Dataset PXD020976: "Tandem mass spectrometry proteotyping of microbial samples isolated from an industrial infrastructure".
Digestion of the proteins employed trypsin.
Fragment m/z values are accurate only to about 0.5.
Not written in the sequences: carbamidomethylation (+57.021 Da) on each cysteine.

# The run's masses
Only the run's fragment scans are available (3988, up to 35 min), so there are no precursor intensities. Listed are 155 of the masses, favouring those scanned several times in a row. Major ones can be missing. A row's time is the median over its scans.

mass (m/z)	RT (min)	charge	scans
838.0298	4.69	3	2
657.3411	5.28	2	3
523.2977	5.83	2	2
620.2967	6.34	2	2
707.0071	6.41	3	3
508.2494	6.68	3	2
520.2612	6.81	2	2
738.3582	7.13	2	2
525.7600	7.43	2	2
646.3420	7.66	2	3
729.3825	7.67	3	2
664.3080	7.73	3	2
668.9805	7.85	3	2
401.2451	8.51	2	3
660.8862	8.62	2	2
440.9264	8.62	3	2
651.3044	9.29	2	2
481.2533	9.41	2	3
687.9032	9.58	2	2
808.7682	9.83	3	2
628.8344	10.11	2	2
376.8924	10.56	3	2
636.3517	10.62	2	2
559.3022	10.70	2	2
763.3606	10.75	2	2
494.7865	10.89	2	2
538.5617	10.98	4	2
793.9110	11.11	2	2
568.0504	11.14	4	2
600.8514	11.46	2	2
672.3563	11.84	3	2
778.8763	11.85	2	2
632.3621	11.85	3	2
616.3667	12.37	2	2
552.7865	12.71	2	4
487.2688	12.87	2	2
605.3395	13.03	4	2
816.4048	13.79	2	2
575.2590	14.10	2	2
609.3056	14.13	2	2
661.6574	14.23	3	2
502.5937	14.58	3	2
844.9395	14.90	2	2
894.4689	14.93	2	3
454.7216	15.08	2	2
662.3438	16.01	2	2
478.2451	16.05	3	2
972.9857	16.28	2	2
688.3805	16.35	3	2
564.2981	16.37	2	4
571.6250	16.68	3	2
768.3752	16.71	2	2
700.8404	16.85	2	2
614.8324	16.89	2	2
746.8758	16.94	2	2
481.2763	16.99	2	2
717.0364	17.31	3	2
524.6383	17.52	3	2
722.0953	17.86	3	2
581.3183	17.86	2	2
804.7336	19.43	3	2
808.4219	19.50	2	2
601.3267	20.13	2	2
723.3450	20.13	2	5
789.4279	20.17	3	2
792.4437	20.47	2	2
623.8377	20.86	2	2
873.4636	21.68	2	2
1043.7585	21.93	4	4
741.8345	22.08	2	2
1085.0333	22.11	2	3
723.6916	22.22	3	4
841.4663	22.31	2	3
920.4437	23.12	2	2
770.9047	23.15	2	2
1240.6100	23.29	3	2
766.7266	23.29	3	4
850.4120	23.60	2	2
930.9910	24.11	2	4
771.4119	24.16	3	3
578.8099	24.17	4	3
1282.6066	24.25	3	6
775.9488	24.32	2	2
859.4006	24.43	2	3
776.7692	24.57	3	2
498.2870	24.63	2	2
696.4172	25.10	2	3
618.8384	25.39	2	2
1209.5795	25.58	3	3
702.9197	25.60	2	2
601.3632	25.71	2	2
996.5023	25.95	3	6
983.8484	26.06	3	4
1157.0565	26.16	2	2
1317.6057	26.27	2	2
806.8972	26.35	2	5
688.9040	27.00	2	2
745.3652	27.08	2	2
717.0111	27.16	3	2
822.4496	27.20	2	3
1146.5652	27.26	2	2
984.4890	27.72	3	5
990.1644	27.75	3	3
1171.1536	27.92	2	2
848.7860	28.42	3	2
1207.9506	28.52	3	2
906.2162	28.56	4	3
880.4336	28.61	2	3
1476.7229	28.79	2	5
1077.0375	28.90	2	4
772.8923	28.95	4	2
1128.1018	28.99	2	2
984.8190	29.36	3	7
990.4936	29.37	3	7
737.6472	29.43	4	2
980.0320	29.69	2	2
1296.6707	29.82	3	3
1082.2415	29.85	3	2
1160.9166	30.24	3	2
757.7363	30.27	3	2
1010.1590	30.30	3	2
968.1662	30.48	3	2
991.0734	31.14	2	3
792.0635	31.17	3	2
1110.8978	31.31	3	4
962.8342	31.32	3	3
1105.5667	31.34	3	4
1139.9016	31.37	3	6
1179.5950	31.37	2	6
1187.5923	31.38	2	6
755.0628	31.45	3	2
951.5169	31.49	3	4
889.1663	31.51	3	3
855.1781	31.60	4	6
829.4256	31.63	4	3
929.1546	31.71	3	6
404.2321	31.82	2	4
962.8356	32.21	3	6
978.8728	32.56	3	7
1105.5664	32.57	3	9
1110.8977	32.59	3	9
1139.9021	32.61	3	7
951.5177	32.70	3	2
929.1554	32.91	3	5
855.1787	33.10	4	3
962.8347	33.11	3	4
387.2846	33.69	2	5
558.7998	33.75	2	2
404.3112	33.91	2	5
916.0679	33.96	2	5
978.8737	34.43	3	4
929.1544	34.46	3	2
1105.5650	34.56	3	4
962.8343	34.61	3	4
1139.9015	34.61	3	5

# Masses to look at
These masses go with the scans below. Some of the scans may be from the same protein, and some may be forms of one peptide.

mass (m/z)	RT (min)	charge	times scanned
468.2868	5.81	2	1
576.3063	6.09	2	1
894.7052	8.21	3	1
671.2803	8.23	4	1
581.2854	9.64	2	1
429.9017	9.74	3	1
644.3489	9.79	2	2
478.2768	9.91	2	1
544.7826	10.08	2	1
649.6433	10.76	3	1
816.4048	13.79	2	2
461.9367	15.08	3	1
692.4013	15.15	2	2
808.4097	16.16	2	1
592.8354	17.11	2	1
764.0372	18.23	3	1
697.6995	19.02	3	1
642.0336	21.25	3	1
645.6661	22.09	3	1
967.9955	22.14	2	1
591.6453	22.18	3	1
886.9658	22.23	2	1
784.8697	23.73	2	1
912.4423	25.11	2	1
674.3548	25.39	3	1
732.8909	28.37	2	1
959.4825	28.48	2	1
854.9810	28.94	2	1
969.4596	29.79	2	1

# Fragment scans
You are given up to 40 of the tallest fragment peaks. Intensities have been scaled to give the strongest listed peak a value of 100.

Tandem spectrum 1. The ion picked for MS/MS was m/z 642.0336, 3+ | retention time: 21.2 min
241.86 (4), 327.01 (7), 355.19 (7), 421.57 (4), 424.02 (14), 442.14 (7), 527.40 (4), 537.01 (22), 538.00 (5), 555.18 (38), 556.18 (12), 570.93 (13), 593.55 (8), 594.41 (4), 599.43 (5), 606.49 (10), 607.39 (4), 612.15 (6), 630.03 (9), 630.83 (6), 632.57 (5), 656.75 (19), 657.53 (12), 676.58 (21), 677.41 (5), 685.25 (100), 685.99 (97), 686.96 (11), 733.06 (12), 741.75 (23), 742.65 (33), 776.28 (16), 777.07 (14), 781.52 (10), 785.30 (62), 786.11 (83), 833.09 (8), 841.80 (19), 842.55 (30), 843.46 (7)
Peaks accounted for: {"842.55": "y8", "570.93": "y11++ +NAL", "606.49": "y12++ +A", "656.75": "y13++ +T", "685.25": "y14++ +G", "741.75": "y15++ +L", "785.30": "y16++ +S", "841.80": "y17++ +L", "355.19": "b4", "442.14": "b5 +S", "555.18": "b6 +L", "676.58": "y14-H2O++", "733.06": "y15-H2O++", "833.09": "y17-H2O++", "527.40": "a6", "556.18": "b6 isotope", "843.46": "y8 isotope"}
Candidates, best first:
1) AGLLSLGTANALPQLDGGKK	90%
Protein: Argininosuccinate synthase (argG, B2UBA3, Ralstonia pickettii)

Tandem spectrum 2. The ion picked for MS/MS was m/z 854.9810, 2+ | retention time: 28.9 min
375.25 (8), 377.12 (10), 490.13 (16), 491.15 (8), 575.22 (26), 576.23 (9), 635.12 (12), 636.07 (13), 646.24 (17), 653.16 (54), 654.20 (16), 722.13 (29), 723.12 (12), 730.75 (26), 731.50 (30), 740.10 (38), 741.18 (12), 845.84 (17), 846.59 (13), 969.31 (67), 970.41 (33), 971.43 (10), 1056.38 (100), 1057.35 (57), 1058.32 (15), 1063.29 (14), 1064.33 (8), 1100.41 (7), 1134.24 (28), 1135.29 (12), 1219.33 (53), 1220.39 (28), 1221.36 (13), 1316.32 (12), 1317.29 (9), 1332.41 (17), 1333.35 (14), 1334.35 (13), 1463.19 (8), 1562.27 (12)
Peaks accounted for: {"575.22": "y5", "646.24": "y6 +A", "969.31": "y9 +PLL", "1056.38": "y10 +S", "1219.33": "y11 +Y", "1332.41": "y12 +L", "730.75": "y13++ +Q", "377.12": "b3 +TFQ", "490.13": "b4 +L", "653.16": "b5 +Y", "740.10": "b6 +S", "1063.29": "b9 +PLL", "1134.24": "b10 +A", "635.12": "b5-H2O", "636.07": "b5-NH3", "722.13": "b6-H2O", "1316.32": "b12-H2O", "845.84": "precursor-H2O++", "846.59": "precursor-NH3++", "576.23": "y5 isotope", "654.20": "b5 isotope", "741.18": "b6 isotope", "970.41": "y9 isotope", "1057.35": "y10 isotope", "1064.33": "b9 isotope", "1135.29": "b10 isotope", "1220.39": "y11 isotope", "1317.29": "b12-H2O isotope", "1333.35": "y12 isotope"}
Candidates, best first:
1) TFQLYSPLLASIEVK	99%
Protein: Large ribosomal subunit protein bL19 (rplS, B2U8L3, Ralstonia pickettii)

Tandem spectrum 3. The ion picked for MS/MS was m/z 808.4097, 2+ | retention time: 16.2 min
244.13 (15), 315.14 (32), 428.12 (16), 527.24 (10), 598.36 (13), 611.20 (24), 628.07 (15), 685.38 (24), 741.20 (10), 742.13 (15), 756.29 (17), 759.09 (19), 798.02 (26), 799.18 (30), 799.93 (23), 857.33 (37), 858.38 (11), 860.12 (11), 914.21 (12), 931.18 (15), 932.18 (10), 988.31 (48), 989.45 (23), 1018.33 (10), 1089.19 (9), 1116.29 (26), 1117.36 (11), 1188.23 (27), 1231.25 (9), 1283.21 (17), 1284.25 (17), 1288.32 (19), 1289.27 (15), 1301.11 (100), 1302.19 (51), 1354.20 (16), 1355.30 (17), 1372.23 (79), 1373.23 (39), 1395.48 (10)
Peaks accounted for: {"244.13": "y2 +PK", "315.14": "y3 +A", "428.12": "y4 +L", "527.24": "y5 +V", "598.36": "y6 +A", "685.38": "y7 +S", "756.29": "y8 +A", "857.33": "y9 +T", "988.31": "y10 +M", "1116.29": "y12 +GA", "1231.25": "y13 +D", "1288.32": "y14 +G", "628.07": "b8", "759.09": "b9 +M", "860.12": "b10 +T", "931.18": "b11 +A", "1018.33": "b12 +S", "1089.19": "b13 +A", "1188.23": "b14 +V", "1372.23": "b16 +LA", "611.20": "b8-NH3", "741.20": "b9-H2O", "742.13": "b9-NH3", "914.21": "b11-NH3", "1284.25": "b15-NH3", "1355.30": "b16-NH3", "799.18": "precursor-H2O++", "858.38": "y9 isotope", "932.18": "b11 isotope", "989.45": "y10 isotope", "1117.36": "y12 isotope", "1289.27": "y14 isotope", "1373.23": "b16 isotope"}
Candidates, best first:
1) AANAGDGAMTASAVLAPK	99%
Protein: Superoxide dismutase [Cu-Zn] (R38712_01181, A0ABM9IJM8, Ralstonia pickettii)

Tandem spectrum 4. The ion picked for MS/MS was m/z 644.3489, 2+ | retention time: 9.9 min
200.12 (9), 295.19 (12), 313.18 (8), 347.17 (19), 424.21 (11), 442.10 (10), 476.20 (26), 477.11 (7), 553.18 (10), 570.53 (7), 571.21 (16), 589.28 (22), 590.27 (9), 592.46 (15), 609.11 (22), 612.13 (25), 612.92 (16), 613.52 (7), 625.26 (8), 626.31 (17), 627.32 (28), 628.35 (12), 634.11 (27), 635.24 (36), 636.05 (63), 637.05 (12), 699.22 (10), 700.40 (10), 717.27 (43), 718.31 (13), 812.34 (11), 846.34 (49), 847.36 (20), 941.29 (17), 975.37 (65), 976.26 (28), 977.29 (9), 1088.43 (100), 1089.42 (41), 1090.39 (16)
Peaks accounted for: {"347.17": "y3 +TAR", "476.20": "y4 +E", "589.28": "y5 +I", "717.27": "y6 +Q", "846.34": "y7 +E", "975.37": "y8 +E", "1088.43": "y9 +L", "200.12": "b2 +AK", "313.18": "b3 +L", "442.10": "b4 +E", "571.21": "b5 +E", "699.22": "b6 +Q", "812.34": "b7 +I", "941.29": "b8 +E", "424.21": "b4-H2O", "553.18": "b5-H2O", "295.19": "b3-H2O or y5++", "635.24": "precursor-H2O++", "477.11": "y4 isotope", "590.27": "y5 isotope", "718.31": "y6 isotope", "847.36": "y7 isotope", "976.26": "y8 isotope", "1089.42": "y9 isotope"}
Candidates, best first:
1) AKLEEQIETAR	99%
Protein: DNA-binding protein Bv3F (GJQ57_00120, A0A1C0XGU2, Ralstonia pickettii)

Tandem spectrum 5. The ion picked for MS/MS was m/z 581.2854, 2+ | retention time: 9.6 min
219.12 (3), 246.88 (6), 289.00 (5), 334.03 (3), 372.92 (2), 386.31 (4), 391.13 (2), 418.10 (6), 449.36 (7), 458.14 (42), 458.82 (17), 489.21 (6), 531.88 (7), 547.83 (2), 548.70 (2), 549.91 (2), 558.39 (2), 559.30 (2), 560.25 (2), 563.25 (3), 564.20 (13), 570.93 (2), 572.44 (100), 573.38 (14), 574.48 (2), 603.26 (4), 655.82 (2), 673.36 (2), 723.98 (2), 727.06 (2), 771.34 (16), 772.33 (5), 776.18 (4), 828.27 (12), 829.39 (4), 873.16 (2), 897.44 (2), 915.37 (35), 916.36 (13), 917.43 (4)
Peaks accounted for: {"289.00": "y3 +GGR", "418.10": "y4 +E", "489.21": "y5 +A", "603.26": "y6 +N", "771.34": "y8 +PA", "386.31": "y8++", "828.27": "y9 +G", "915.37": "y10 +S", "458.14": "y10++", "531.88": "y11++ +F", "246.88": "b2 +VF", "334.03": "b3 +S", "391.13": "b4 +G", "559.30": "b6 +PA", "219.12": "a2", "572.44": "precursor-H2O++", "772.33": "y8 isotope", "829.39": "y9 isotope", "916.36": "y10 isotope"}
Candidates, best first:
1) VFSGPANAEGGR	99%
Protein: Aspartate--tRNA(Asp/Asn) ligase (aspS, A0A1C0XG65, Ralstonia pickettii)

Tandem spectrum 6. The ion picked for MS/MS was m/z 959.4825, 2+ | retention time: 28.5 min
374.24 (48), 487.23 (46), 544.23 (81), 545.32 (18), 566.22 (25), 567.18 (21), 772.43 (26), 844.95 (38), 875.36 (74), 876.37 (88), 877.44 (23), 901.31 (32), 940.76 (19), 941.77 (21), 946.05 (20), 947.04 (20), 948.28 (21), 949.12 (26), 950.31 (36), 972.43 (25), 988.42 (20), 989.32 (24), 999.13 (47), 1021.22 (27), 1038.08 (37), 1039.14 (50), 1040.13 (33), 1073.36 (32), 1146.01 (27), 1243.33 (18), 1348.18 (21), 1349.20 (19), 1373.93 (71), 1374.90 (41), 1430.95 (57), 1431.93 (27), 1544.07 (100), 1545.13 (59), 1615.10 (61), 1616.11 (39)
Peaks accounted for: {"374.24": "y3 +AQR", "487.23": "y4 +L", "544.23": "y5 +G", "772.43": "y7 +DL", "901.31": "y8 +E", "972.43": "y9 +A", "1073.36": "y10 +T", "950.31": "precursor-H2O++", "545.32": "y5 isotope"}
Candidates, best first:
1) [Gln->pyro-Glu]-QTVAEYGLTAEDLGLAQR	99%
Protein: DNA-binding protein Bv3F (GJQ57_00120, A0A1C0XGU2, Ralstonia pickettii)

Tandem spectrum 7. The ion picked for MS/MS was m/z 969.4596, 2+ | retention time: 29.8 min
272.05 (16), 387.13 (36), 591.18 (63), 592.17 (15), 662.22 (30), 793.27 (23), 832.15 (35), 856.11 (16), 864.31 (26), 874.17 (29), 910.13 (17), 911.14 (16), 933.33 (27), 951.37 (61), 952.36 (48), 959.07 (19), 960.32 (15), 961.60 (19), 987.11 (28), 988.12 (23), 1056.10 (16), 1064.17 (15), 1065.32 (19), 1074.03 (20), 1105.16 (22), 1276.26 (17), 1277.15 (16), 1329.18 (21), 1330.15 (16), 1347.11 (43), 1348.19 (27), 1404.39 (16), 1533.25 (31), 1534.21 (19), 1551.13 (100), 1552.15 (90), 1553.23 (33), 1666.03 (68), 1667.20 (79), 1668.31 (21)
Peaks accounted for: {"272.05": "y2 +PR", "387.13": "y3 +D", "591.18": "y5 +GF", "662.22": "y6 +A", "793.27": "y7 +M", "864.31": "y8 +A", "951.37": "y9 +S", "874.17": "b8", "933.33": "y9-H2O", "960.32": "precursor-H2O++", "592.17": "y5 isotope"}
Candidates, best first:
1) TAEDCALLLSAMAGFDPR	99%
Protein: Glutamyl-tRNA(Gln) amidotransferase subunit A (gatA, B2U7V7, Ralstonia pickettii)

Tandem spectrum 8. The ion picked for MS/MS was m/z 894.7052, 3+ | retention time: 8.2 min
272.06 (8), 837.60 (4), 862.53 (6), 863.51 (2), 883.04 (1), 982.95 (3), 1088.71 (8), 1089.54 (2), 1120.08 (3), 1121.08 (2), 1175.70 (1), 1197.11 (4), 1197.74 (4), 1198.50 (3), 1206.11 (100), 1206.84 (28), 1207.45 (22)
Peaks accounted for: {"272.06": "y2 +PR", "1088.71": "y21++", "1120.08": "b22++", "1206.11": "b24++ +GD", "1197.11": "b24-H2O++"}
Candidates, best first:
1) GDCSSPDGNSAGGHFNPTSQQHGDPR	60%
2) none of these	40%
Protein: Superoxide dismutase [Cu-Zn] (R38712_01181, A0ABM9IJM8, Ralstonia pickettii), if the peptide is right

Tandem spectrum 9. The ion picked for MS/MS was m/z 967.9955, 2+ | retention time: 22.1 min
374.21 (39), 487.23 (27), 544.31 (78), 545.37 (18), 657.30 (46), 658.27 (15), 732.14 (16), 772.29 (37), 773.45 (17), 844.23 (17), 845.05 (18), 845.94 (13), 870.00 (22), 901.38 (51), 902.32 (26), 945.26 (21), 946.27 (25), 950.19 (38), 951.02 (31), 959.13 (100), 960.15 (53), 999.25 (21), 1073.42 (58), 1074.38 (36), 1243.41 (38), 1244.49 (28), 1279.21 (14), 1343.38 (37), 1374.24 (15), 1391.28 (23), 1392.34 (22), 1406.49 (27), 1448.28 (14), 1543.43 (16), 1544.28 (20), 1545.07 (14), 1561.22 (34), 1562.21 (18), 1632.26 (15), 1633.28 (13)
Compared with scan 6, the neutral mass is about 17.03 Da heavier. Recurring here: that scan's y3, y4, y5, y7, y8 and y10.
Peaks accounted for: {"374.21": "y3 +AQR", "487.23": "y4 +L", "544.31": "y5 +G", "657.30": "y6 +L", "772.29": "y7 +D", "901.38": "y8 +E", "1073.42": "y10 +TA", "1243.41": "y12 +GL", "1406.49": "y13 +Y", "732.14": "b7-NH3", "844.23": "b8-H2O", "945.26": "b9-H2O", "946.27": "b9-NH3", "959.13": "precursor-H2O++", "545.37": "y5 isotope", "658.27": "y6 isotope", "773.45": "y7 isotope", "902.32": "y8 isotope", "1074.38": "y10 isotope", "1244.49": "y12 isotope"}
Candidates, best first:
1) QTVAEYGLTAEDLGLAQR	99%
Protein: DNA-binding protein Bv3F (GJQ57_00120, A0A1C0XGU2, Ralstonia pickettii)

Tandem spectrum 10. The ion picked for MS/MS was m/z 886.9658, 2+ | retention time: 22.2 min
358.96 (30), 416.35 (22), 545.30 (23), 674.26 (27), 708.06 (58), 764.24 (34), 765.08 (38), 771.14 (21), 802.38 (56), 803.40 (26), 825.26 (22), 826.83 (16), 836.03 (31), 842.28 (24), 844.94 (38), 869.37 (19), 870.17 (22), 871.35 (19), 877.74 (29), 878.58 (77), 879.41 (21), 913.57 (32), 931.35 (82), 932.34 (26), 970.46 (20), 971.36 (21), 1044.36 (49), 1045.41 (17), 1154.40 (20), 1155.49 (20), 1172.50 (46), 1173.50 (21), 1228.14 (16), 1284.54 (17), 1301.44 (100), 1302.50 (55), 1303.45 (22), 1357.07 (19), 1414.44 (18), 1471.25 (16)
Peaks accounted for: {"416.35": "y3 +IKR", "545.30": "y4 +E", "674.26": "y5 +E", "802.38": "y6 +Q", "931.35": "y7 +E", "1044.36": "y8 +I", "1172.50": "y9 +Q", "1301.44": "y10 +E", "1414.44": "y11 +I", "708.06": "y11++", "764.24": "y12++ +L", "358.96": "b3 +MNL", "842.28": "b7", "971.36": "b8 +E", "1154.40": "y9-H2O", "1284.54": "y10-NH3", "825.26": "b7-NH3", "877.74": "precursor-H2O++", "803.40": "y6 isotope", "932.34": "y7 isotope", "1045.41": "y8 isotope", "1173.50": "y9 isotope", "1302.50": "y10 isotope"}
Candidates, best first:
1) MNLIEQIEQEEIKR	99%
Protein: Large ribosomal subunit protein bL19 (rplS, B2U8L3, Ralstonia pickettii)

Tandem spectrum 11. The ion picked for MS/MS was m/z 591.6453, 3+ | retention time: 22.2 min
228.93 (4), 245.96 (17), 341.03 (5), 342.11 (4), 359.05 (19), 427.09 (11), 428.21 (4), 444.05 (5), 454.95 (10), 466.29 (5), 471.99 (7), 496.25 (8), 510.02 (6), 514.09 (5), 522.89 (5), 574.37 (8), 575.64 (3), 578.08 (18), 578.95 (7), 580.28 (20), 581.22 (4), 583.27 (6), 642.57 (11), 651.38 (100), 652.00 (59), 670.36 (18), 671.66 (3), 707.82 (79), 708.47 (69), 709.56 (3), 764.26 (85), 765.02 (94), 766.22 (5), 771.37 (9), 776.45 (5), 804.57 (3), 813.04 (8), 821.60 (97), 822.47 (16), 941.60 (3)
The same neutral mass as scan 10, in a different charge state and at about the same time. The peaks in common include that scan's b3, y11++ and y12++.
Peaks accounted for: {"522.89": "y8++", "651.38": "y10++ +EQ", "707.82": "y11++ +I", "764.26": "y12++ +L", "510.02": "y12+++", "821.60": "y13++ +N", "245.96": "b2 +MN", "359.05": "b3 +L", "228.93": "b2-NH3", "341.03": "b3-H2O", "583.27": "b5-H2O", "670.36": "b11-H2O++", "578.08": "y9-H2O++ or y9-NH3++", "642.57": "y10-H2O++ or y10-NH3++"}
Candidates, best first:
1) MNLIEQIEQEEIKR	90%
Protein: Large ribosomal subunit protein bL19 (rplS, B2U8L3, Ralstonia pickettii)

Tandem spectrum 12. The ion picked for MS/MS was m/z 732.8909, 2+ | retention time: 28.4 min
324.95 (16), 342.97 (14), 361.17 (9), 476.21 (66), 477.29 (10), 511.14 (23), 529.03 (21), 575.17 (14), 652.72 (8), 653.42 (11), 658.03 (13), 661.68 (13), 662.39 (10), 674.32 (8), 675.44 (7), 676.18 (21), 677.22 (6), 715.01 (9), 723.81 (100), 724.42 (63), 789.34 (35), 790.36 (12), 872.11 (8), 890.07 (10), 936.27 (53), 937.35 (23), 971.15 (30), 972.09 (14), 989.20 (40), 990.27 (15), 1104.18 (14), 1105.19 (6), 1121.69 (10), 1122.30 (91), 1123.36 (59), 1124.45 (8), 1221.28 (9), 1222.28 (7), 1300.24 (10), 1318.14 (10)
Peaks accounted for: {"361.17": "y3 +TLK", "476.21": "y4 +D", "575.17": "y5 +V", "674.32": "y6 +V", "789.34": "y7 +D", "936.27": "y8 +F", "1122.30": "y9 +W", "1221.28": "y10 +V", "661.68": "y11++ +T", "342.97": "b4", "529.03": "b5 +W", "676.18": "b6 +F", "890.07": "b8 +DV", "989.20": "b9 +V", "1104.18": "b10 +D", "652.72": "y11-H2O++", "324.95": "b4-H2O", "511.14": "b5-H2O", "658.03": "b6-H2O", "872.11": "b8-H2O", "971.15": "b9-H2O", "723.81": "precursor-H2O++", "477.29": "y4 isotope", "677.22": "b6 isotope", "790.36": "y7 isotope", "937.35": "y8 isotope", "972.09": "b9-H2O isotope", "990.27": "b9 isotope", "1105.19": "b10 isotope", "1123.36": "y9 isotope", "1222.28": "y10 isotope"}
Candidates, best first:
1) AATVWFDVVDTLK	99%
Protein: Alanine--tRNA ligase (alaS, A0ABN9IAA7, Ralstonia pickettii)

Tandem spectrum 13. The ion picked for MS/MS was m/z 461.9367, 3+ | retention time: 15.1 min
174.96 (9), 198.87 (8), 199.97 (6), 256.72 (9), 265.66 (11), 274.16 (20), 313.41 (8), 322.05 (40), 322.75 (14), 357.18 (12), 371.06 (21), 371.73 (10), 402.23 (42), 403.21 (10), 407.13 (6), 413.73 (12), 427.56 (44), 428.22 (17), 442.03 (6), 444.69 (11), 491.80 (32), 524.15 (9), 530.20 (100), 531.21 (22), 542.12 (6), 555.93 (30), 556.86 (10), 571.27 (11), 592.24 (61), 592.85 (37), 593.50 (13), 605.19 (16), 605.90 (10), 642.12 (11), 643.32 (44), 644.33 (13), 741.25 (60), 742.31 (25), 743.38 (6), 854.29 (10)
Peaks accounted for: {"174.96": "y1 +R", "274.16": "y2 +V", "402.23": "y3 +Q", "530.20": "y4 +Q", "265.66": "y4++", "643.32": "y5 +I", "407.13": "y7++ +AV", "592.85": "y10++ +ELE", "442.03": "b4", "571.27": "b5 +E", "642.12": "b6 +A", "741.25": "b7 +V", "371.06": "b7++", "854.29": "b8 +I", "427.56": "b8++", "491.80": "b9++ +Q", "555.93": "b10++ +Q", "605.19": "b11++ +V", "322.05": "b6++ or y5++", "403.21": "y3 isotope", "531.21": "y4 isotope", "644.33": "y5 isotope"}
Candidates, best first:
1) AKELEAVIQQVR	99%
Protein: DNA-binding protein Bv3F (GJQ57_00120, A0A1C0XGU2, Ralstonia pickettii)

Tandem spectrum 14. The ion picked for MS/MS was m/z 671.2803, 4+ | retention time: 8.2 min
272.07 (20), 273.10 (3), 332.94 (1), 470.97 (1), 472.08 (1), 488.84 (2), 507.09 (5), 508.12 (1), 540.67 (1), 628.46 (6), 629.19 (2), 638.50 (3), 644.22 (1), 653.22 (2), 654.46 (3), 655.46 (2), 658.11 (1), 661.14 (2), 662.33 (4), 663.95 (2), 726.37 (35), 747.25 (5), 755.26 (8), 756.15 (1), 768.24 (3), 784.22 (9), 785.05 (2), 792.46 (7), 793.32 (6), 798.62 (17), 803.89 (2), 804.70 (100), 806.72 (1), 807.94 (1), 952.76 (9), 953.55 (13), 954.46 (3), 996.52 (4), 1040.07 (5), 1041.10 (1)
Peaks accounted for: {"272.07": "y2 +PR", "1040.07": "y20++", "726.37": "y21+++ +P", "755.26": "y22+++ +S", "784.22": "y23+++ +S", "507.09": "b5", "804.70": "b24+++", "798.62": "b24-H2O+++ or b24-NH3+++", "508.12": "b5 isotope"}
Candidates, best first:
1) GDCSSPDGNSAGGHFNPTSQQHGDPR	90%
Protein: Superoxide dismutase [Cu-Zn] (R38712_01181, A0ABM9IJM8, Ralstonia pickettii)

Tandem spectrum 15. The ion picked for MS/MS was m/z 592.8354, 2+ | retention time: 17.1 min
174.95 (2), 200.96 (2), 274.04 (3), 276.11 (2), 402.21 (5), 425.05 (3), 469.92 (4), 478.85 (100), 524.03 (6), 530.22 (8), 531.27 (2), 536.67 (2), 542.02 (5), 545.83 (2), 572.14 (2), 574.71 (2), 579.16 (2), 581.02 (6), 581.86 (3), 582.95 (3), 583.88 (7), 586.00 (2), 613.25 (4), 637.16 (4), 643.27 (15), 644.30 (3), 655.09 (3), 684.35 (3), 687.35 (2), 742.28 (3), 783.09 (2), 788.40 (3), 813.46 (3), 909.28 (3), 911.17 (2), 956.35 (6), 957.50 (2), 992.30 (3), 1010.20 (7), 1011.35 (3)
Relative to scan 13, the neutral mass is about 199.13 Da lighter. Recurring here: that scan's y1, y2, y3, y4 and y5. Shifted by that mass: scan 13's b7 to 542.02 (b5 here), b8 to 655.09 (b6 here).
Peaks accounted for: {"174.95": "y1 +R", "274.04": "y2 +V", "402.21": "y3 +Q", "530.22": "y4 +Q", "643.27": "y5 +I", "742.28": "y6 +V", "813.46": "y7 +A", "542.02": "b5", "655.09": "b6 +I", "425.05": "b4-H2O", "524.03": "b5-H2O", "637.16": "b6-H2O", "992.30": "b9-H2O", "583.88": "precursor-H2O++", "531.27": "y4 isotope", "644.30": "y5 isotope"}
Candidates, best first:
1) ELEAVIQQVR	99%
Protein: DNA-binding protein Bv3F (GJQ57_00120, A0A1C0XGU2, Ralstonia pickettii)

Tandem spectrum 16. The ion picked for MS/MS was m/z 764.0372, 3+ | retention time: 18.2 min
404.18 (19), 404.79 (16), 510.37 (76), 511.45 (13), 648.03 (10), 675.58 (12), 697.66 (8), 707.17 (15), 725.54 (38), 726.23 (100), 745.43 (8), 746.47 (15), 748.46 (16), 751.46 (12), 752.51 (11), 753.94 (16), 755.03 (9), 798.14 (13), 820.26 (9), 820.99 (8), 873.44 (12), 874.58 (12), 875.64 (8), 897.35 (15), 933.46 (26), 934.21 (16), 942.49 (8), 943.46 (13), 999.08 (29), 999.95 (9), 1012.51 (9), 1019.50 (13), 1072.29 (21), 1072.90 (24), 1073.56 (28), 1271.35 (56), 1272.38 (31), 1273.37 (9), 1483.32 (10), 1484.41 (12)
Peaks accounted for: {"404.18": "y6++", "1019.50": "y8 +PD", "510.37": "y8++", "648.03": "y10++ +CD", "697.66": "y11++ +V", "725.54": "y18+++", "798.14": "b7", "897.35": "b8 +V", "1271.35": "b11 +VCD", "1483.32": "b13 +PD", "820.26": "b14++ +R", "933.46": "b16++ +PE", "999.08": "b17++ +M", "1072.90": "b18++ +F", "675.58": "b12-H2O++", "1272.38": "b11 isotope"}
Candidates, best first:
1) DREGLVQVVCDPDRPEMFK	99%
Protein: Aspartate--tRNA(Asp/Asn) ligase (aspS, A0A1C0XG65, Ralstonia pickettii)

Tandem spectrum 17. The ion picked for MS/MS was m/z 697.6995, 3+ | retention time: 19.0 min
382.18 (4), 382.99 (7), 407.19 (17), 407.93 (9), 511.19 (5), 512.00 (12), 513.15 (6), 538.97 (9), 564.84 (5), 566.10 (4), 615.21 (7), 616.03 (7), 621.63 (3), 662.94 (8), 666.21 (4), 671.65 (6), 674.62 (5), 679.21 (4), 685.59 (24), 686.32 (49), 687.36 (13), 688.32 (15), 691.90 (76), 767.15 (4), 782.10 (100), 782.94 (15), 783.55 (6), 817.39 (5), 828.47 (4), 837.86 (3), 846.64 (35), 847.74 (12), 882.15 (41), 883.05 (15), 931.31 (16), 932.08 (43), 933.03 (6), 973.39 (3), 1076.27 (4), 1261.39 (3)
Peaks accounted for: {"407.19": "y7++", "782.10": "y14++", "846.64": "y15++ +E", "882.15": "y16++ +A", "931.31": "y17++ +V", "621.63": "y17+++", "662.94": "y12-H2O++", "382.18": "b4-H2O", "511.19": "b5-H2O", "691.90": "precursor-H2O+++"}
Candidates, best first:
1) QTVAEYGLTAEDLGLAQRR	99%
Protein: DNA-binding protein Bv3F (GJQ57_00120, A0A1C0XGU2, Ralstonia pickettii)

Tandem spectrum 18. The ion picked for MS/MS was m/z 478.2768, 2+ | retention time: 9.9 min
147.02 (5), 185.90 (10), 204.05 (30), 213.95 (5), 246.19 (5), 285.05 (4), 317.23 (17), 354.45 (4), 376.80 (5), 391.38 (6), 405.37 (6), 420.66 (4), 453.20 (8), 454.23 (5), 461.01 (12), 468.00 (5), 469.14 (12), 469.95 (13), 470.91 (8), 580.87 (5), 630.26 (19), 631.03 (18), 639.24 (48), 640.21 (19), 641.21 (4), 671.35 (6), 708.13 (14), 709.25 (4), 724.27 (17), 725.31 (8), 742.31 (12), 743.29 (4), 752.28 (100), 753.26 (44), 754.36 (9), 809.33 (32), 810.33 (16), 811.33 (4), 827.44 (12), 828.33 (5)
Peaks accounted for: {"147.02": "y1 +K", "204.05": "y2 +G", "317.23": "y3 +I", "671.35": "y6 +PAW", "742.31": "y7 +A", "213.95": "b2 +GR", "285.05": "b3 +A", "453.20": "b5 +PA", "639.24": "b6 +W", "752.28": "b7 +I", "809.33": "b8 +G", "469.14": "precursor-H2O++", "469.95": "precursor-NH3++", "640.21": "b6 isotope", "743.29": "y7 isotope", "753.26": "b7 isotope", "810.33": "b8 isotope"}
Candidates, best first:
1) GRAPAWIGK	99%
Protein: DNA-binding protein Bv3F (GJQ57_00120, A0A1C0XGU2, Ralstonia pickettii)

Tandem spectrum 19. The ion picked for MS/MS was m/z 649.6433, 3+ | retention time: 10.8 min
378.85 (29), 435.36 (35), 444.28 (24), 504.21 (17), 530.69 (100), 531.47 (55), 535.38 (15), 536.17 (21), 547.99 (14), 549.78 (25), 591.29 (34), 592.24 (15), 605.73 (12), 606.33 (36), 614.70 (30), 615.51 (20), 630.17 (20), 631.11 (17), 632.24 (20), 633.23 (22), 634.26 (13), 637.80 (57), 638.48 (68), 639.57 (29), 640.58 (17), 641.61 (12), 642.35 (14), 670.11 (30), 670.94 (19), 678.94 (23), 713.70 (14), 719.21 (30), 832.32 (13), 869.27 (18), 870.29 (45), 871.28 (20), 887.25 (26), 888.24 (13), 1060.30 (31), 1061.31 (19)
Peaks accounted for: {"504.21": "y5", "591.29": "y6 +S", "719.21": "y7 +Q", "832.32": "y8 +L", "1060.30": "y10 +PM", "530.69": "y10++", "887.25": "b9", "444.28": "b9++", "614.70": "b12++ +PML", "678.94": "b13++ +Q", "869.27": "b9-H2O", "435.36": "b9-H2O++", "605.73": "b12-H2O++", "592.24": "y6 isotope", "888.24": "b9 isotope", "1061.31": "y10 isotope"}
Candidates, best first:
1) QGAHHAGDIPMLQSDANGK	90%
Protein: Superoxide dismutase [Cu-Zn] (R38712_01181, A0ABM9IJM8, Ralstonia pickettii)

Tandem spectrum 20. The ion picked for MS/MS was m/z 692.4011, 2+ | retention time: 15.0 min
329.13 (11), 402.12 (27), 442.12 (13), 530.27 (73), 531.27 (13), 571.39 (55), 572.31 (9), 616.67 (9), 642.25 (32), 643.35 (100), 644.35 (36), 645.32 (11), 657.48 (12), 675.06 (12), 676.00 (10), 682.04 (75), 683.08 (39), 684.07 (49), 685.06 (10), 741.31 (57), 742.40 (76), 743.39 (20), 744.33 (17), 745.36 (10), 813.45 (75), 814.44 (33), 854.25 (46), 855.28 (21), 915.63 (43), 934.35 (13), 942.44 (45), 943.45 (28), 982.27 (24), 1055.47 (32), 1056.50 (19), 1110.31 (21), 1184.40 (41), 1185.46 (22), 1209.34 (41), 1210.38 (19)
Same neutral mass as scan 13, at another charge and at about the same time. The peaks in common include scan 13's b4, b5, b6, b7, b8, y3, y4 and y5.
Peaks accounted for: {"402.12": "y3 +QVR", "530.27": "y4 +Q", "643.35": "y5 +I", "742.40": "y6 +V", "813.45": "y7 +A", "942.44": "y8 +E", "1055.47": "y9 +L", "1184.40": "y10 +E", "329.13": "b3 +AKE", "442.12": "b4 +L", "571.39": "b5 +E", "642.25": "b6 +A", "741.31": "b7 +V", "854.25": "b8 +I", "982.27": "b9 +Q", "1110.31": "b10 +Q", "1209.34": "b11 +V", "531.27": "y4 isotope", "572.31": "b5 isotope", "644.35": "y5 isotope", "743.39": "y6 isotope", "814.44": "y7 isotope", "855.28": "b8 isotope", "943.45": "y8 isotope", "1056.50": "y9 isotope", "1185.46": "y10 isotope", "1210.38": "b11 isotope"}
Candidates, best first:
1) AKELEAVIQQVR	99%
Protein: DNA-binding protein Bv3F (GJQ57_00120, A0A1C0XGU2, Ralstonia pickettii)

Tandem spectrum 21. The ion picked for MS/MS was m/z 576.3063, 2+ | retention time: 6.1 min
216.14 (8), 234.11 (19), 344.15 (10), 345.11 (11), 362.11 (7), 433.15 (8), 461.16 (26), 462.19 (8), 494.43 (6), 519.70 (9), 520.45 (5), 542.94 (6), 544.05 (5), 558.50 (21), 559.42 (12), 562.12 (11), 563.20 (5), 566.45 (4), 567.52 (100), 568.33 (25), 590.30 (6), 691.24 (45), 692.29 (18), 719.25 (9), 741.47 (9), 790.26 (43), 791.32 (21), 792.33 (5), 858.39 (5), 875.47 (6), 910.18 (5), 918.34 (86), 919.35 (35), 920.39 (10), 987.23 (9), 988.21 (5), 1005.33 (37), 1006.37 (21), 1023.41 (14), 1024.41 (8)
Peaks accounted for: {"234.11": "y2 +SK", "362.11": "y3 +Q", "461.16": "y4 +V", "590.30": "y5 +E", "719.25": "y6 +E", "875.47": "y7 +R", "519.70": "y8++ +Y", "433.15": "b3 +IYR", "562.12": "b4 +E", "691.24": "b5 +E", "790.26": "b6 +V", "918.34": "b7 +Q", "1005.33": "b8 +S", "216.14": "y2-H2O", "344.15": "y3-H2O", "345.11": "y3-NH3", "858.39": "y7-NH3", "567.52": "precursor-H2O++", "462.19": "y4 isotope", "563.20": "b4 isotope", "692.29": "b5 isotope", "791.32": "b6 isotope", "919.35": "b7 isotope", "1006.37": "b8 isotope"}
Candidates, best first:
1) IYREEVQSK	99%
Protein: Aspartate--tRNA(Asp/Asn) ligase (aspS, A0A1C0XG65, Ralstonia pickettii)

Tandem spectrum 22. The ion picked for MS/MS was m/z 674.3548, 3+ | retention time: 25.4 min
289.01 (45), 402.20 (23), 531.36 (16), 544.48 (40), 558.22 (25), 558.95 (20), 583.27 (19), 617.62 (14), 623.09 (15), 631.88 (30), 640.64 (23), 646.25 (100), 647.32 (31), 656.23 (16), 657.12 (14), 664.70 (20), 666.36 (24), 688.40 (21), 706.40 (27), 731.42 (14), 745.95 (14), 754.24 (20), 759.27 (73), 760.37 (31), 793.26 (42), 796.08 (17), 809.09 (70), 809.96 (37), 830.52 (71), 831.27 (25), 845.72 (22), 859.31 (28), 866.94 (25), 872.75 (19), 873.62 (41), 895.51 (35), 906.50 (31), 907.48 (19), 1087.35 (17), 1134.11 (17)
Peaks accounted for: {"289.01": "y3 +GGR", "402.20": "y4 +L", "531.36": "y5 +E", "646.25": "y6 +D", "759.27": "y7 +I", "906.50": "y8 +F", "809.09": "y14++", "872.75": "y15++ +K", "558.22": "b9++", "631.88": "b10++ +F", "745.95": "b12++ +ID", "866.94": "b14++ +EL", "895.51": "b15++ +G", "688.40": "b5 or b11++", "647.32": "y6 isotope", "907.48": "y8 isotope"}
Candidates, best first:
1) IYKPWLDQAFIDELGGR	99%
Protein: Argininosuccinate synthase (argG, B2UBA3, Ralstonia pickettii)

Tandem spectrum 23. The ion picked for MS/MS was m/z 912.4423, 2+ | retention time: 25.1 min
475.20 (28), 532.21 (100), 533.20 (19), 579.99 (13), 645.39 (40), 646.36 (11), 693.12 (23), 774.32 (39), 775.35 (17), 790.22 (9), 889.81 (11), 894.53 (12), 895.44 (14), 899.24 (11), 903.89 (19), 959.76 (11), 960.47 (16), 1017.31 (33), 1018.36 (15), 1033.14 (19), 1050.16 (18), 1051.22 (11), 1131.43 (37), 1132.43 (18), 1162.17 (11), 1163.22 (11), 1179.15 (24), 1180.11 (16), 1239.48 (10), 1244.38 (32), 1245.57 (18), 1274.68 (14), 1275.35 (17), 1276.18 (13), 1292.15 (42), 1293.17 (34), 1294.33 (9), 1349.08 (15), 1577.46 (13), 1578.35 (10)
Peaks accounted for: {"475.20": "y5", "532.21": "y6 +G", "645.39": "y7 +I", "774.32": "y8 +E", "960.47": "y9 +W", "1017.31": "y10 +G", "1131.43": "y11 +N", "1244.38": "y12 +L", "579.99": "b5", "693.12": "b6 +L", "1050.16": "b9 +NGW", "1179.15": "b10 +E", "1292.15": "b11 +I", "790.22": "b7-NH3", "1275.35": "b11-NH3", "533.20": "y6 isotope", "646.36": "y7 isotope", "775.35": "y8 isotope", "1018.36": "y10 isotope", "1051.22": "b9 isotope", "1132.43": "y11 isotope", "1180.11": "b10 isotope", "1245.57": "y12 isotope", "1276.18": "b11-NH3 isotope", "1293.17": "b11 isotope"}
Candidates, best first:
1) AYDMVLNGWEIGGGSVR	98%
Protein: Aspartate--tRNA(Asp/Asn) ligase (aspS, A0A1C0XG65, Ralstonia pickettii)

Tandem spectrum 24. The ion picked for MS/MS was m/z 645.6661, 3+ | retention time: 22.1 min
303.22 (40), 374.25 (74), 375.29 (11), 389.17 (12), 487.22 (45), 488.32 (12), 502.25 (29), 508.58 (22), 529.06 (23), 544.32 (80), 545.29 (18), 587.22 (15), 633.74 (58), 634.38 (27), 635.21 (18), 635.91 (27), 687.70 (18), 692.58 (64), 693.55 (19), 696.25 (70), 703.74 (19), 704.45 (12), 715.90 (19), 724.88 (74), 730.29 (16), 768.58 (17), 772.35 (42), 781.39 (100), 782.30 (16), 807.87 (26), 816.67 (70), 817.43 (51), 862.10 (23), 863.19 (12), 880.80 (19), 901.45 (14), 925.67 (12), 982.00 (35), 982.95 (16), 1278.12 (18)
Same neutral mass as scan 9, in a different charge state and at about the same time. Recurring here: that scan's y3, y4, y5, y7 and y8.
Peaks accounted for: {"303.22": "y2 +QR", "374.25": "y3 +A", "487.22": "y4 +L", "544.32": "y5 +G", "772.35": "y7 +DL", "901.45": "y8 +E", "703.74": "y13++", "768.58": "y14++ +E", "696.25": "b13++", "724.88": "b14++ +G", "781.39": "b15++ +L", "816.67": "b16++ +A", "880.80": "b17++ +Q", "715.90": "b14-H2O++", "807.87": "b16-H2O++", "529.06": "b5 or y10-NH3++", "375.29": "y3 isotope", "488.32": "y4 isotope", "545.29": "y5 isotope"}
Candidates, best first:
1) QTVAEYGLTAEDLGLAQR	99%
Protein: DNA-binding protein Bv3F (GJQ57_00120, A0A1C0XGU2, Ralstonia pickettii)

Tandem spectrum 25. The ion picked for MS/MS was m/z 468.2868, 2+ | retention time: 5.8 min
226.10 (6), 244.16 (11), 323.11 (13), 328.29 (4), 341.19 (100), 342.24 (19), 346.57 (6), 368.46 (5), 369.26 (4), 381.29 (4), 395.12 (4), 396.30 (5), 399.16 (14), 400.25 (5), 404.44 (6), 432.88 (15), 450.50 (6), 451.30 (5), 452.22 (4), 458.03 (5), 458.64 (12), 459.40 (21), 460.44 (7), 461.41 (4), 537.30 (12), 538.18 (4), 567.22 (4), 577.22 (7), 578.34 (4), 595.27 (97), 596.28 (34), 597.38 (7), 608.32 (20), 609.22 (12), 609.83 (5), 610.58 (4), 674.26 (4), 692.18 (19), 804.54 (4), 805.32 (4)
Peaks accounted for: {"244.16": "y2 +PK", "341.19": "y3 +P", "537.30": "y5 +PV", "608.32": "y6 +A", "432.88": "y9++ +GAK", "328.29": "b4", "399.16": "b5 +A", "595.27": "b7 +PV", "226.10": "y2-H2O", "323.11": "y3-H2O", "381.29": "b5-H2O", "577.22": "b7-H2O", "674.26": "b8-H2O", "459.40": "precursor-H2O++", "400.25": "b5 isotope", "538.18": "y5 isotope", "596.28": "b7 isotope"}
Candidates, best first:
1) AGAKAPVPPK	99%
Protein: DNA-binding protein Bv3F (GJQ57_00120, A0A1C0XGU2, Ralstonia pickettii)

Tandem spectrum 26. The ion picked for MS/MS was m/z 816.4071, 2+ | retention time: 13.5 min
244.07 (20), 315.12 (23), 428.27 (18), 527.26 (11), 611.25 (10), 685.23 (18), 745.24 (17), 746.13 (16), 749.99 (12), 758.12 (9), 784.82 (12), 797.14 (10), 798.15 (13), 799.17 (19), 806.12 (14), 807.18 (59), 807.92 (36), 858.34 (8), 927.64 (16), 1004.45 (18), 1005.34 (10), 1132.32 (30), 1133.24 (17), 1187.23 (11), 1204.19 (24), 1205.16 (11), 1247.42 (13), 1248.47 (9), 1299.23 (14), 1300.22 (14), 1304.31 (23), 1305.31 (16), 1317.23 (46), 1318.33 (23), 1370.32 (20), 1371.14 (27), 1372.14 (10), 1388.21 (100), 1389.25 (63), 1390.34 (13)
Against scan 3, the neutral mass is about 15.99 Da heavier. Shared peaks include that scan's y2, y3, y4, y5 and y7. Moved by the same mass: that scan's b14 to 1204.19, b16 to 1388.21, y10 to 1004.45, y12 to 1132.32, y13 to 1247.42.
Peaks accounted for: {"244.07": "y2 +PK", "315.12": "y3 +A", "428.27": "y4 +L", "527.26": "y5 +V", "685.23": "y7 +SA", "1004.45": "y10 +M[Oxidation]TA", "1132.32": "y12 +GA", "1247.42": "y13 +D", "1304.31": "y14 +G", "745.24": "y16++ +NA", "1204.19": "b14", "1317.23": "b15 +L", "1388.21": "b16 +A", "758.12": "b9-NH3", "1187.23": "b14-NH3", "1300.22": "b15-NH3", "1370.32": "b16-H2O", "807.18": "precursor-H2O++", "1005.34": "y10 isotope", "1133.24": "y12 isotope", "1205.16": "b14 isotope", "1248.47": "y13 isotope", "1305.31": "y14 isotope", "1318.33": "b15 isotope", "1389.25": "b16 isotope"}
Candidates, best first:
1) AANAGDGAM[Oxidation]TASAVLAPK	99%
Protein: Superoxide dismutase [Cu-Zn] (R38712_01181, A0ABM9IJM8, Ralstonia pickettii)

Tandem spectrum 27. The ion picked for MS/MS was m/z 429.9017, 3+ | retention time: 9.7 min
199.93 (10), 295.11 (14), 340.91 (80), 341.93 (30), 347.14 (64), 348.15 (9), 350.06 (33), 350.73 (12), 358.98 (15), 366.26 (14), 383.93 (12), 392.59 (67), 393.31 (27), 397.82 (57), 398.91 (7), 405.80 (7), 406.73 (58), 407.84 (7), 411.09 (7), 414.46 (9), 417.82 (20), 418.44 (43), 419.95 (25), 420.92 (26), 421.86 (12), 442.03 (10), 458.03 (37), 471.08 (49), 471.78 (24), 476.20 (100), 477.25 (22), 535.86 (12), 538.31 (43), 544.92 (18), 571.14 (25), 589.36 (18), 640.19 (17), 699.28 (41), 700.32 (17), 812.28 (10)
The same neutral mass as scan 4, in a different charge state and at about the same time. Shared peaks include that scan's b6, b7, y3, y4 and y5.
Peaks accounted for: {"347.14": "y3 +TAR", "476.20": "y4 +E", "589.36": "y5 +I", "544.92": "y9++", "699.28": "b6", "350.06": "b6++", "812.28": "b7 +I", "406.73": "b7++", "471.08": "b8++ +E", "535.86": "y9-H2O++", "397.82": "b7-H2O++", "295.11": "y5++ or b3-H2O", "477.25": "y4 isotope", "700.32": "b6 isotope"}
Candidates, best first:
1) AKLEEQIETAR	99%
Protein: DNA-binding protein Bv3F (GJQ57_00120, A0A1C0XGU2, Ralstonia pickettii)

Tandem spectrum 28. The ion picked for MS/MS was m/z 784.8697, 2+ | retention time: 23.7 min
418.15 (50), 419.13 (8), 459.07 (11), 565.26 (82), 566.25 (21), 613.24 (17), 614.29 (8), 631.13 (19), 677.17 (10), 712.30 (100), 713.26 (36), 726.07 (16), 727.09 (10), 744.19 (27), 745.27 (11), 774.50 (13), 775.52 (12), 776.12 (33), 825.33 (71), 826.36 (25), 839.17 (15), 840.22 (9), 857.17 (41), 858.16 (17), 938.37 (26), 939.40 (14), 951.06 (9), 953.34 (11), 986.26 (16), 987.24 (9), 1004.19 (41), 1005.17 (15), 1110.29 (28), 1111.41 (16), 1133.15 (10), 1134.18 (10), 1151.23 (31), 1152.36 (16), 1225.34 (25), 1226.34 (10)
Peaks accounted for: {"418.15": "y4", "565.26": "y5 +F", "712.30": "y6 +F", "825.33": "y7 +L", "938.37": "y8 +I", "1110.29": "y10 +GD", "1225.34": "y11 +D", "677.17": "y12++ +Q", "459.07": "b5", "631.13": "b7 +GD", "744.19": "b8 +I", "857.17": "b9 +L", "1004.19": "b10 +F", "1151.23": "b11 +F", "726.07": "b8-H2O", "839.17": "b9-H2O", "986.26": "b10-H2O", "613.24": "y11++ or b7-H2O", "776.12": "precursor-H2O++", "419.13": "y4 isotope", "566.25": "y5 isotope", "713.26": "y6 isotope", "745.27": "b8 isotope", "826.36": "y7 isotope", "858.16": "b9 isotope", "939.40": "y8 isotope", "987.24": "b10-H2O isotope", "1005.17": "b10 isotope", "1111.41": "y10 isotope", "1152.36": "b11 isotope", "1226.34": "y11 isotope"}
Candidates, best first:
1) SGAQDGDILFFGADR	99%
Protein: Aspartate--tRNA(Asp/Asn) ligase (aspS, A0A1C0XG65, Ralstonia pickettii)

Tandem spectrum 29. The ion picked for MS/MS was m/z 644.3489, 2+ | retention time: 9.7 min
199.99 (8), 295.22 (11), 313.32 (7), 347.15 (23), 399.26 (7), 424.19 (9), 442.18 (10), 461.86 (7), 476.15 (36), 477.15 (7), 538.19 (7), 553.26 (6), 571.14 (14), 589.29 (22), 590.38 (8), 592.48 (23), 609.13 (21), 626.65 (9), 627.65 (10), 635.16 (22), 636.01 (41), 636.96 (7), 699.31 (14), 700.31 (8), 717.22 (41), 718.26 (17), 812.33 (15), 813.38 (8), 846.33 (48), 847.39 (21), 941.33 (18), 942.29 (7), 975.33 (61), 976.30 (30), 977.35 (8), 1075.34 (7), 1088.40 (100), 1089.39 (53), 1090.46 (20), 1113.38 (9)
Same precursor as scan 4 and at about the same time. Recurring here: scan 4's b8, y3, y4, y5, y6, y7, y8 and y9.
Peaks accounted for: {"347.15": "y3 +TAR", "476.15": "y4 +E", "589.29": "y5 +I", "717.22": "y6 +Q", "846.33": "y7 +E", "975.33": "y8 +E", "1088.40": "y9 +L", "609.13": "y10++ +K", "199.99": "b2 +AK", "313.32": "b3 +L", "442.18": "b4 +E", "571.14": "b5 +E", "699.31": "b6 +Q", "812.33": "b7 +I", "941.33": "b8 +E", "1113.38": "b10 +TA", "424.19": "b4-H2O", "553.26": "b5-H2O", "295.22": "b3-H2O or y5++", "635.16": "precursor-H2O++", "477.15": "y4 isotope", "590.38": "y5 isotope", "700.31": "b6 isotope", "718.26": "y6 isotope", "813.38": "b7 isotope", "847.39": "y7 isotope", "942.29": "b8 isotope", "976.30": "y8 isotope", "1089.39": "y9 isotope"}
Candidates, best first:
1) AKLEEQIETAR	99%
Protein: DNA-binding protein Bv3F (GJQ57_00120, A0A1C0XGU2, Ralstonia pickettii)

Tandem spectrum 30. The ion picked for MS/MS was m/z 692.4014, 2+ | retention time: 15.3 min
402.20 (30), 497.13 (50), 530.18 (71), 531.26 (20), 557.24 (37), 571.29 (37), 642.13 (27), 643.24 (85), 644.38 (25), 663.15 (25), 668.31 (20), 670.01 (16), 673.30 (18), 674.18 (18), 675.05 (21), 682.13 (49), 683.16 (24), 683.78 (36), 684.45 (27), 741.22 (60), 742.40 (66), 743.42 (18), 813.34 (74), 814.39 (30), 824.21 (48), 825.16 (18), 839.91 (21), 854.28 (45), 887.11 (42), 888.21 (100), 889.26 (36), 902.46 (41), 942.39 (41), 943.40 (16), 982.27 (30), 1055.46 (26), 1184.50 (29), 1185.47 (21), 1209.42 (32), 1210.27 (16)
The same neutral mass as scan 13, at another charge and at about the same time. Recurring here: scan 13's b5, b6, b7, b8, y3, y4 and y5.
Peaks accounted for: {"402.20": "y3 +QVR", "530.18": "y4 +Q", "643.24": "y5 +I", "742.40": "y6 +V", "813.34": "y7 +A", "942.39": "y8 +E", "1055.46": "y9 +L", "1184.50": "y10 +E", "571.29": "b5", "642.13": "b6 +A", "741.22": "b7 +V", "854.28": "b8 +I", "982.27": "b9 +Q", "1209.42": "b11 +QV", "531.26": "y4 isotope", "644.38": "y5 isotope", "743.42": "y6 isotope", "814.39": "y7 isotope", "943.40": "y8 isotope", "1185.47": "y10 isotope", "1210.27": "b11 isotope"}
Candidates, best first:
1) AKELEAVIQQVR	99%
Protein: DNA-binding protein Bv3F (GJQ57_00120, A0A1C0XGU2, Ralstonia pickettii)

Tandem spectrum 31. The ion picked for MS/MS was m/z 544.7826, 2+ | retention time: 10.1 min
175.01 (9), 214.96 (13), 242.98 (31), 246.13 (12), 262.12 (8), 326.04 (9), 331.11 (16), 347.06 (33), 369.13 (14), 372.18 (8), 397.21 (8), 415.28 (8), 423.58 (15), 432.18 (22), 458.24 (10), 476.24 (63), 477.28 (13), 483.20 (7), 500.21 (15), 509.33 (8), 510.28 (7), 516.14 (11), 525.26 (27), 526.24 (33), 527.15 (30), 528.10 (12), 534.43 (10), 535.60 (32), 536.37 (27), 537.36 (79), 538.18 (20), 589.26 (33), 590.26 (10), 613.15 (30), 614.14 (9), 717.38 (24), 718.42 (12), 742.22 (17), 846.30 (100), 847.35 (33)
Relative to scan 4, this peptide measures about 199.13 Da lighter. Shared peaks include scan 4's y3, y4, y5, y6 and y7. Moved by the same mass: scan 4's b4 to 242.98 (b2 here), b5 to 372.18 (b3 here), b6 to 500.21 (b4 here), b7 to 613.15 (b5 here), b8 to 742.22 (b6 here).
Peaks accounted for: {"175.01": "y1 +R", "246.13": "y2 +A", "347.06": "y3 +T", "476.24": "y4 +E", "589.26": "y5 +I", "717.38": "y6 +Q", "846.30": "y7 +E", "423.58": "y7++", "242.98": "b2 +LE", "372.18": "b3 +E", "500.21": "b4 +Q", "613.15": "b5 +I", "742.22": "b6 +E", "458.24": "y4-H2O", "483.20": "b4-NH3", "214.96": "a2", "535.60": "precursor-H2O++", "477.28": "y4 isotope", "590.26": "y5 isotope", "614.14": "b5 isotope", "718.42": "y6 isotope", "847.35": "y7 isotope"}
Candidates, best first:
1) LEEQIETAR	99%
Protein: DNA-binding protein Bv3F (GJQ57_00120, A0A1C0XGU2, Ralstonia pickettii)

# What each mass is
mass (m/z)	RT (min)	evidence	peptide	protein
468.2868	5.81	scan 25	AGAKAPVPPK	DNA-binding protein Bv3F (A0A1C0XGU2)
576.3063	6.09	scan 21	IYREEVQSK	aspS
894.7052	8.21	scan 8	GDCSSPDGNSAGGHFNPTSQQHGDPR (uncertain)	Superoxide dismutase [Cu-Zn] (A0ABM9IJM8), if the peptide is right
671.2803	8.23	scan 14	GDCSSPDGNSAGGHFNPTSQQHGDPR	Superoxide dismutase [Cu-Zn] (A0ABM9IJM8)
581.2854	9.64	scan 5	VFSGPANAEGGR	aspS
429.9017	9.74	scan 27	AKLEEQIETAR	DNA-binding protein Bv3F (A0A1C0XGU2)
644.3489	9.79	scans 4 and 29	AKLEEQIETAR	DNA-binding protein Bv3F (A0A1C0XGU2)
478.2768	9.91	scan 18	GRAPAWIGK	DNA-binding protein Bv3F (A0A1C0XGU2)
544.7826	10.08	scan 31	LEEQIETAR	DNA-binding protein Bv3F (A0A1C0XGU2)
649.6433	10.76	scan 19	QGAHHAGDIPMLQSDANGK	Superoxide dismutase [Cu-Zn] (A0ABM9IJM8)
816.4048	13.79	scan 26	AANAGDGAM[Oxidation]TASAVLAPK	Superoxide dismutase [Cu-Zn] (A0ABM9IJM8)
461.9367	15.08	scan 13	AKELEAVIQQVR	DNA-binding protein Bv3F (A0A1C0XGU2)
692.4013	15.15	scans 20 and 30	AKELEAVIQQVR	DNA-binding protein Bv3F (A0A1C0XGU2)
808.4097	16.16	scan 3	AANAGDGAMTASAVLAPK	Superoxide dismutase [Cu-Zn] (A0ABM9IJM8)
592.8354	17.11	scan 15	ELEAVIQQVR	DNA-binding protein Bv3F (A0A1C0XGU2)
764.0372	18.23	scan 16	DREGLVQVVCDPDRPEMFK	aspS
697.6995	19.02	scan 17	QTVAEYGLTAEDLGLAQRR	DNA-binding protein Bv3F (A0A1C0XGU2)
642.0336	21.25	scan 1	AGLLSLGTANALPQLDGGKK	argG
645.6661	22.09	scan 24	QTVAEYGLTAEDLGLAQR	DNA-binding protein Bv3F (A0A1C0XGU2)
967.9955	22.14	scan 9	QTVAEYGLTAEDLGLAQR	DNA-binding protein Bv3F (A0A1C0XGU2)
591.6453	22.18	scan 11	MNLIEQIEQEEIKR	rplS
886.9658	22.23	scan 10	MNLIEQIEQEEIKR	rplS
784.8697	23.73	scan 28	SGAQDGDILFFGADR	aspS
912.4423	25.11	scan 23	AYDMVLNGWEIGGGSVR	aspS
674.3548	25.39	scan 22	IYKPWLDQAFIDELGGR	argG
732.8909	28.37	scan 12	AATVWFDVVDTLK	alaS
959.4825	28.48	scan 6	[Gln->pyro-Glu]-QTVAEYGLTAEDLGLAQR	DNA-binding protein Bv3F (A0A1C0XGU2)
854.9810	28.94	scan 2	TFQLYSPLLASIEVK	rplS
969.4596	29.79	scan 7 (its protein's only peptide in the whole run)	TAEDCALLLSAMAGFDPR	gatA (rests on one peptide)

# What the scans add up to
- Scans 1 and 22: 2 peptides of Argininosuccinate synthase (argG, B2UBA3, Ralstonia pickettii). These scans cover residues 153-169 and 426-445 of its 445 residues.
- Scans 2, 10 and 11: 2 peptides of Large ribosomal subunit protein bL19 (rplS, B2U8L3, Ralstonia pickettii). These scans cover residues 1-14 and 77-91 of its 128 residues.
- Scans 3, 14, 19 and 26: 3 peptides of Superoxide dismutase [Cu-Zn] (R38712_01181, A0ABM9IJM8, Ralstonia pickettii). These scans cover residues 27-44 and 86-130 of its 183 residues. Scan 8 may belong here too.
- Scans 4, 6, 9, 13, 15, 17, 18, 20, 24, 25, 27, 29, 30 and 31: 8 peptides of DNA-binding protein Bv3F (GJQ57_00120, A0A1C0XGU2, Ralstonia pickettii). These scans cover residues 12-53, 57-66 and 80-88 of its 96 residues.
- Scans 5, 16, 21, 23 and 28: 5 peptides of Aspartate--tRNA(Asp/Asn) ligase (aspS, A0A1C0XG65, Ralstonia pickettii). These scans cover residues 57-75, 325-336, 403-417 and 497-522 of its 623 residues.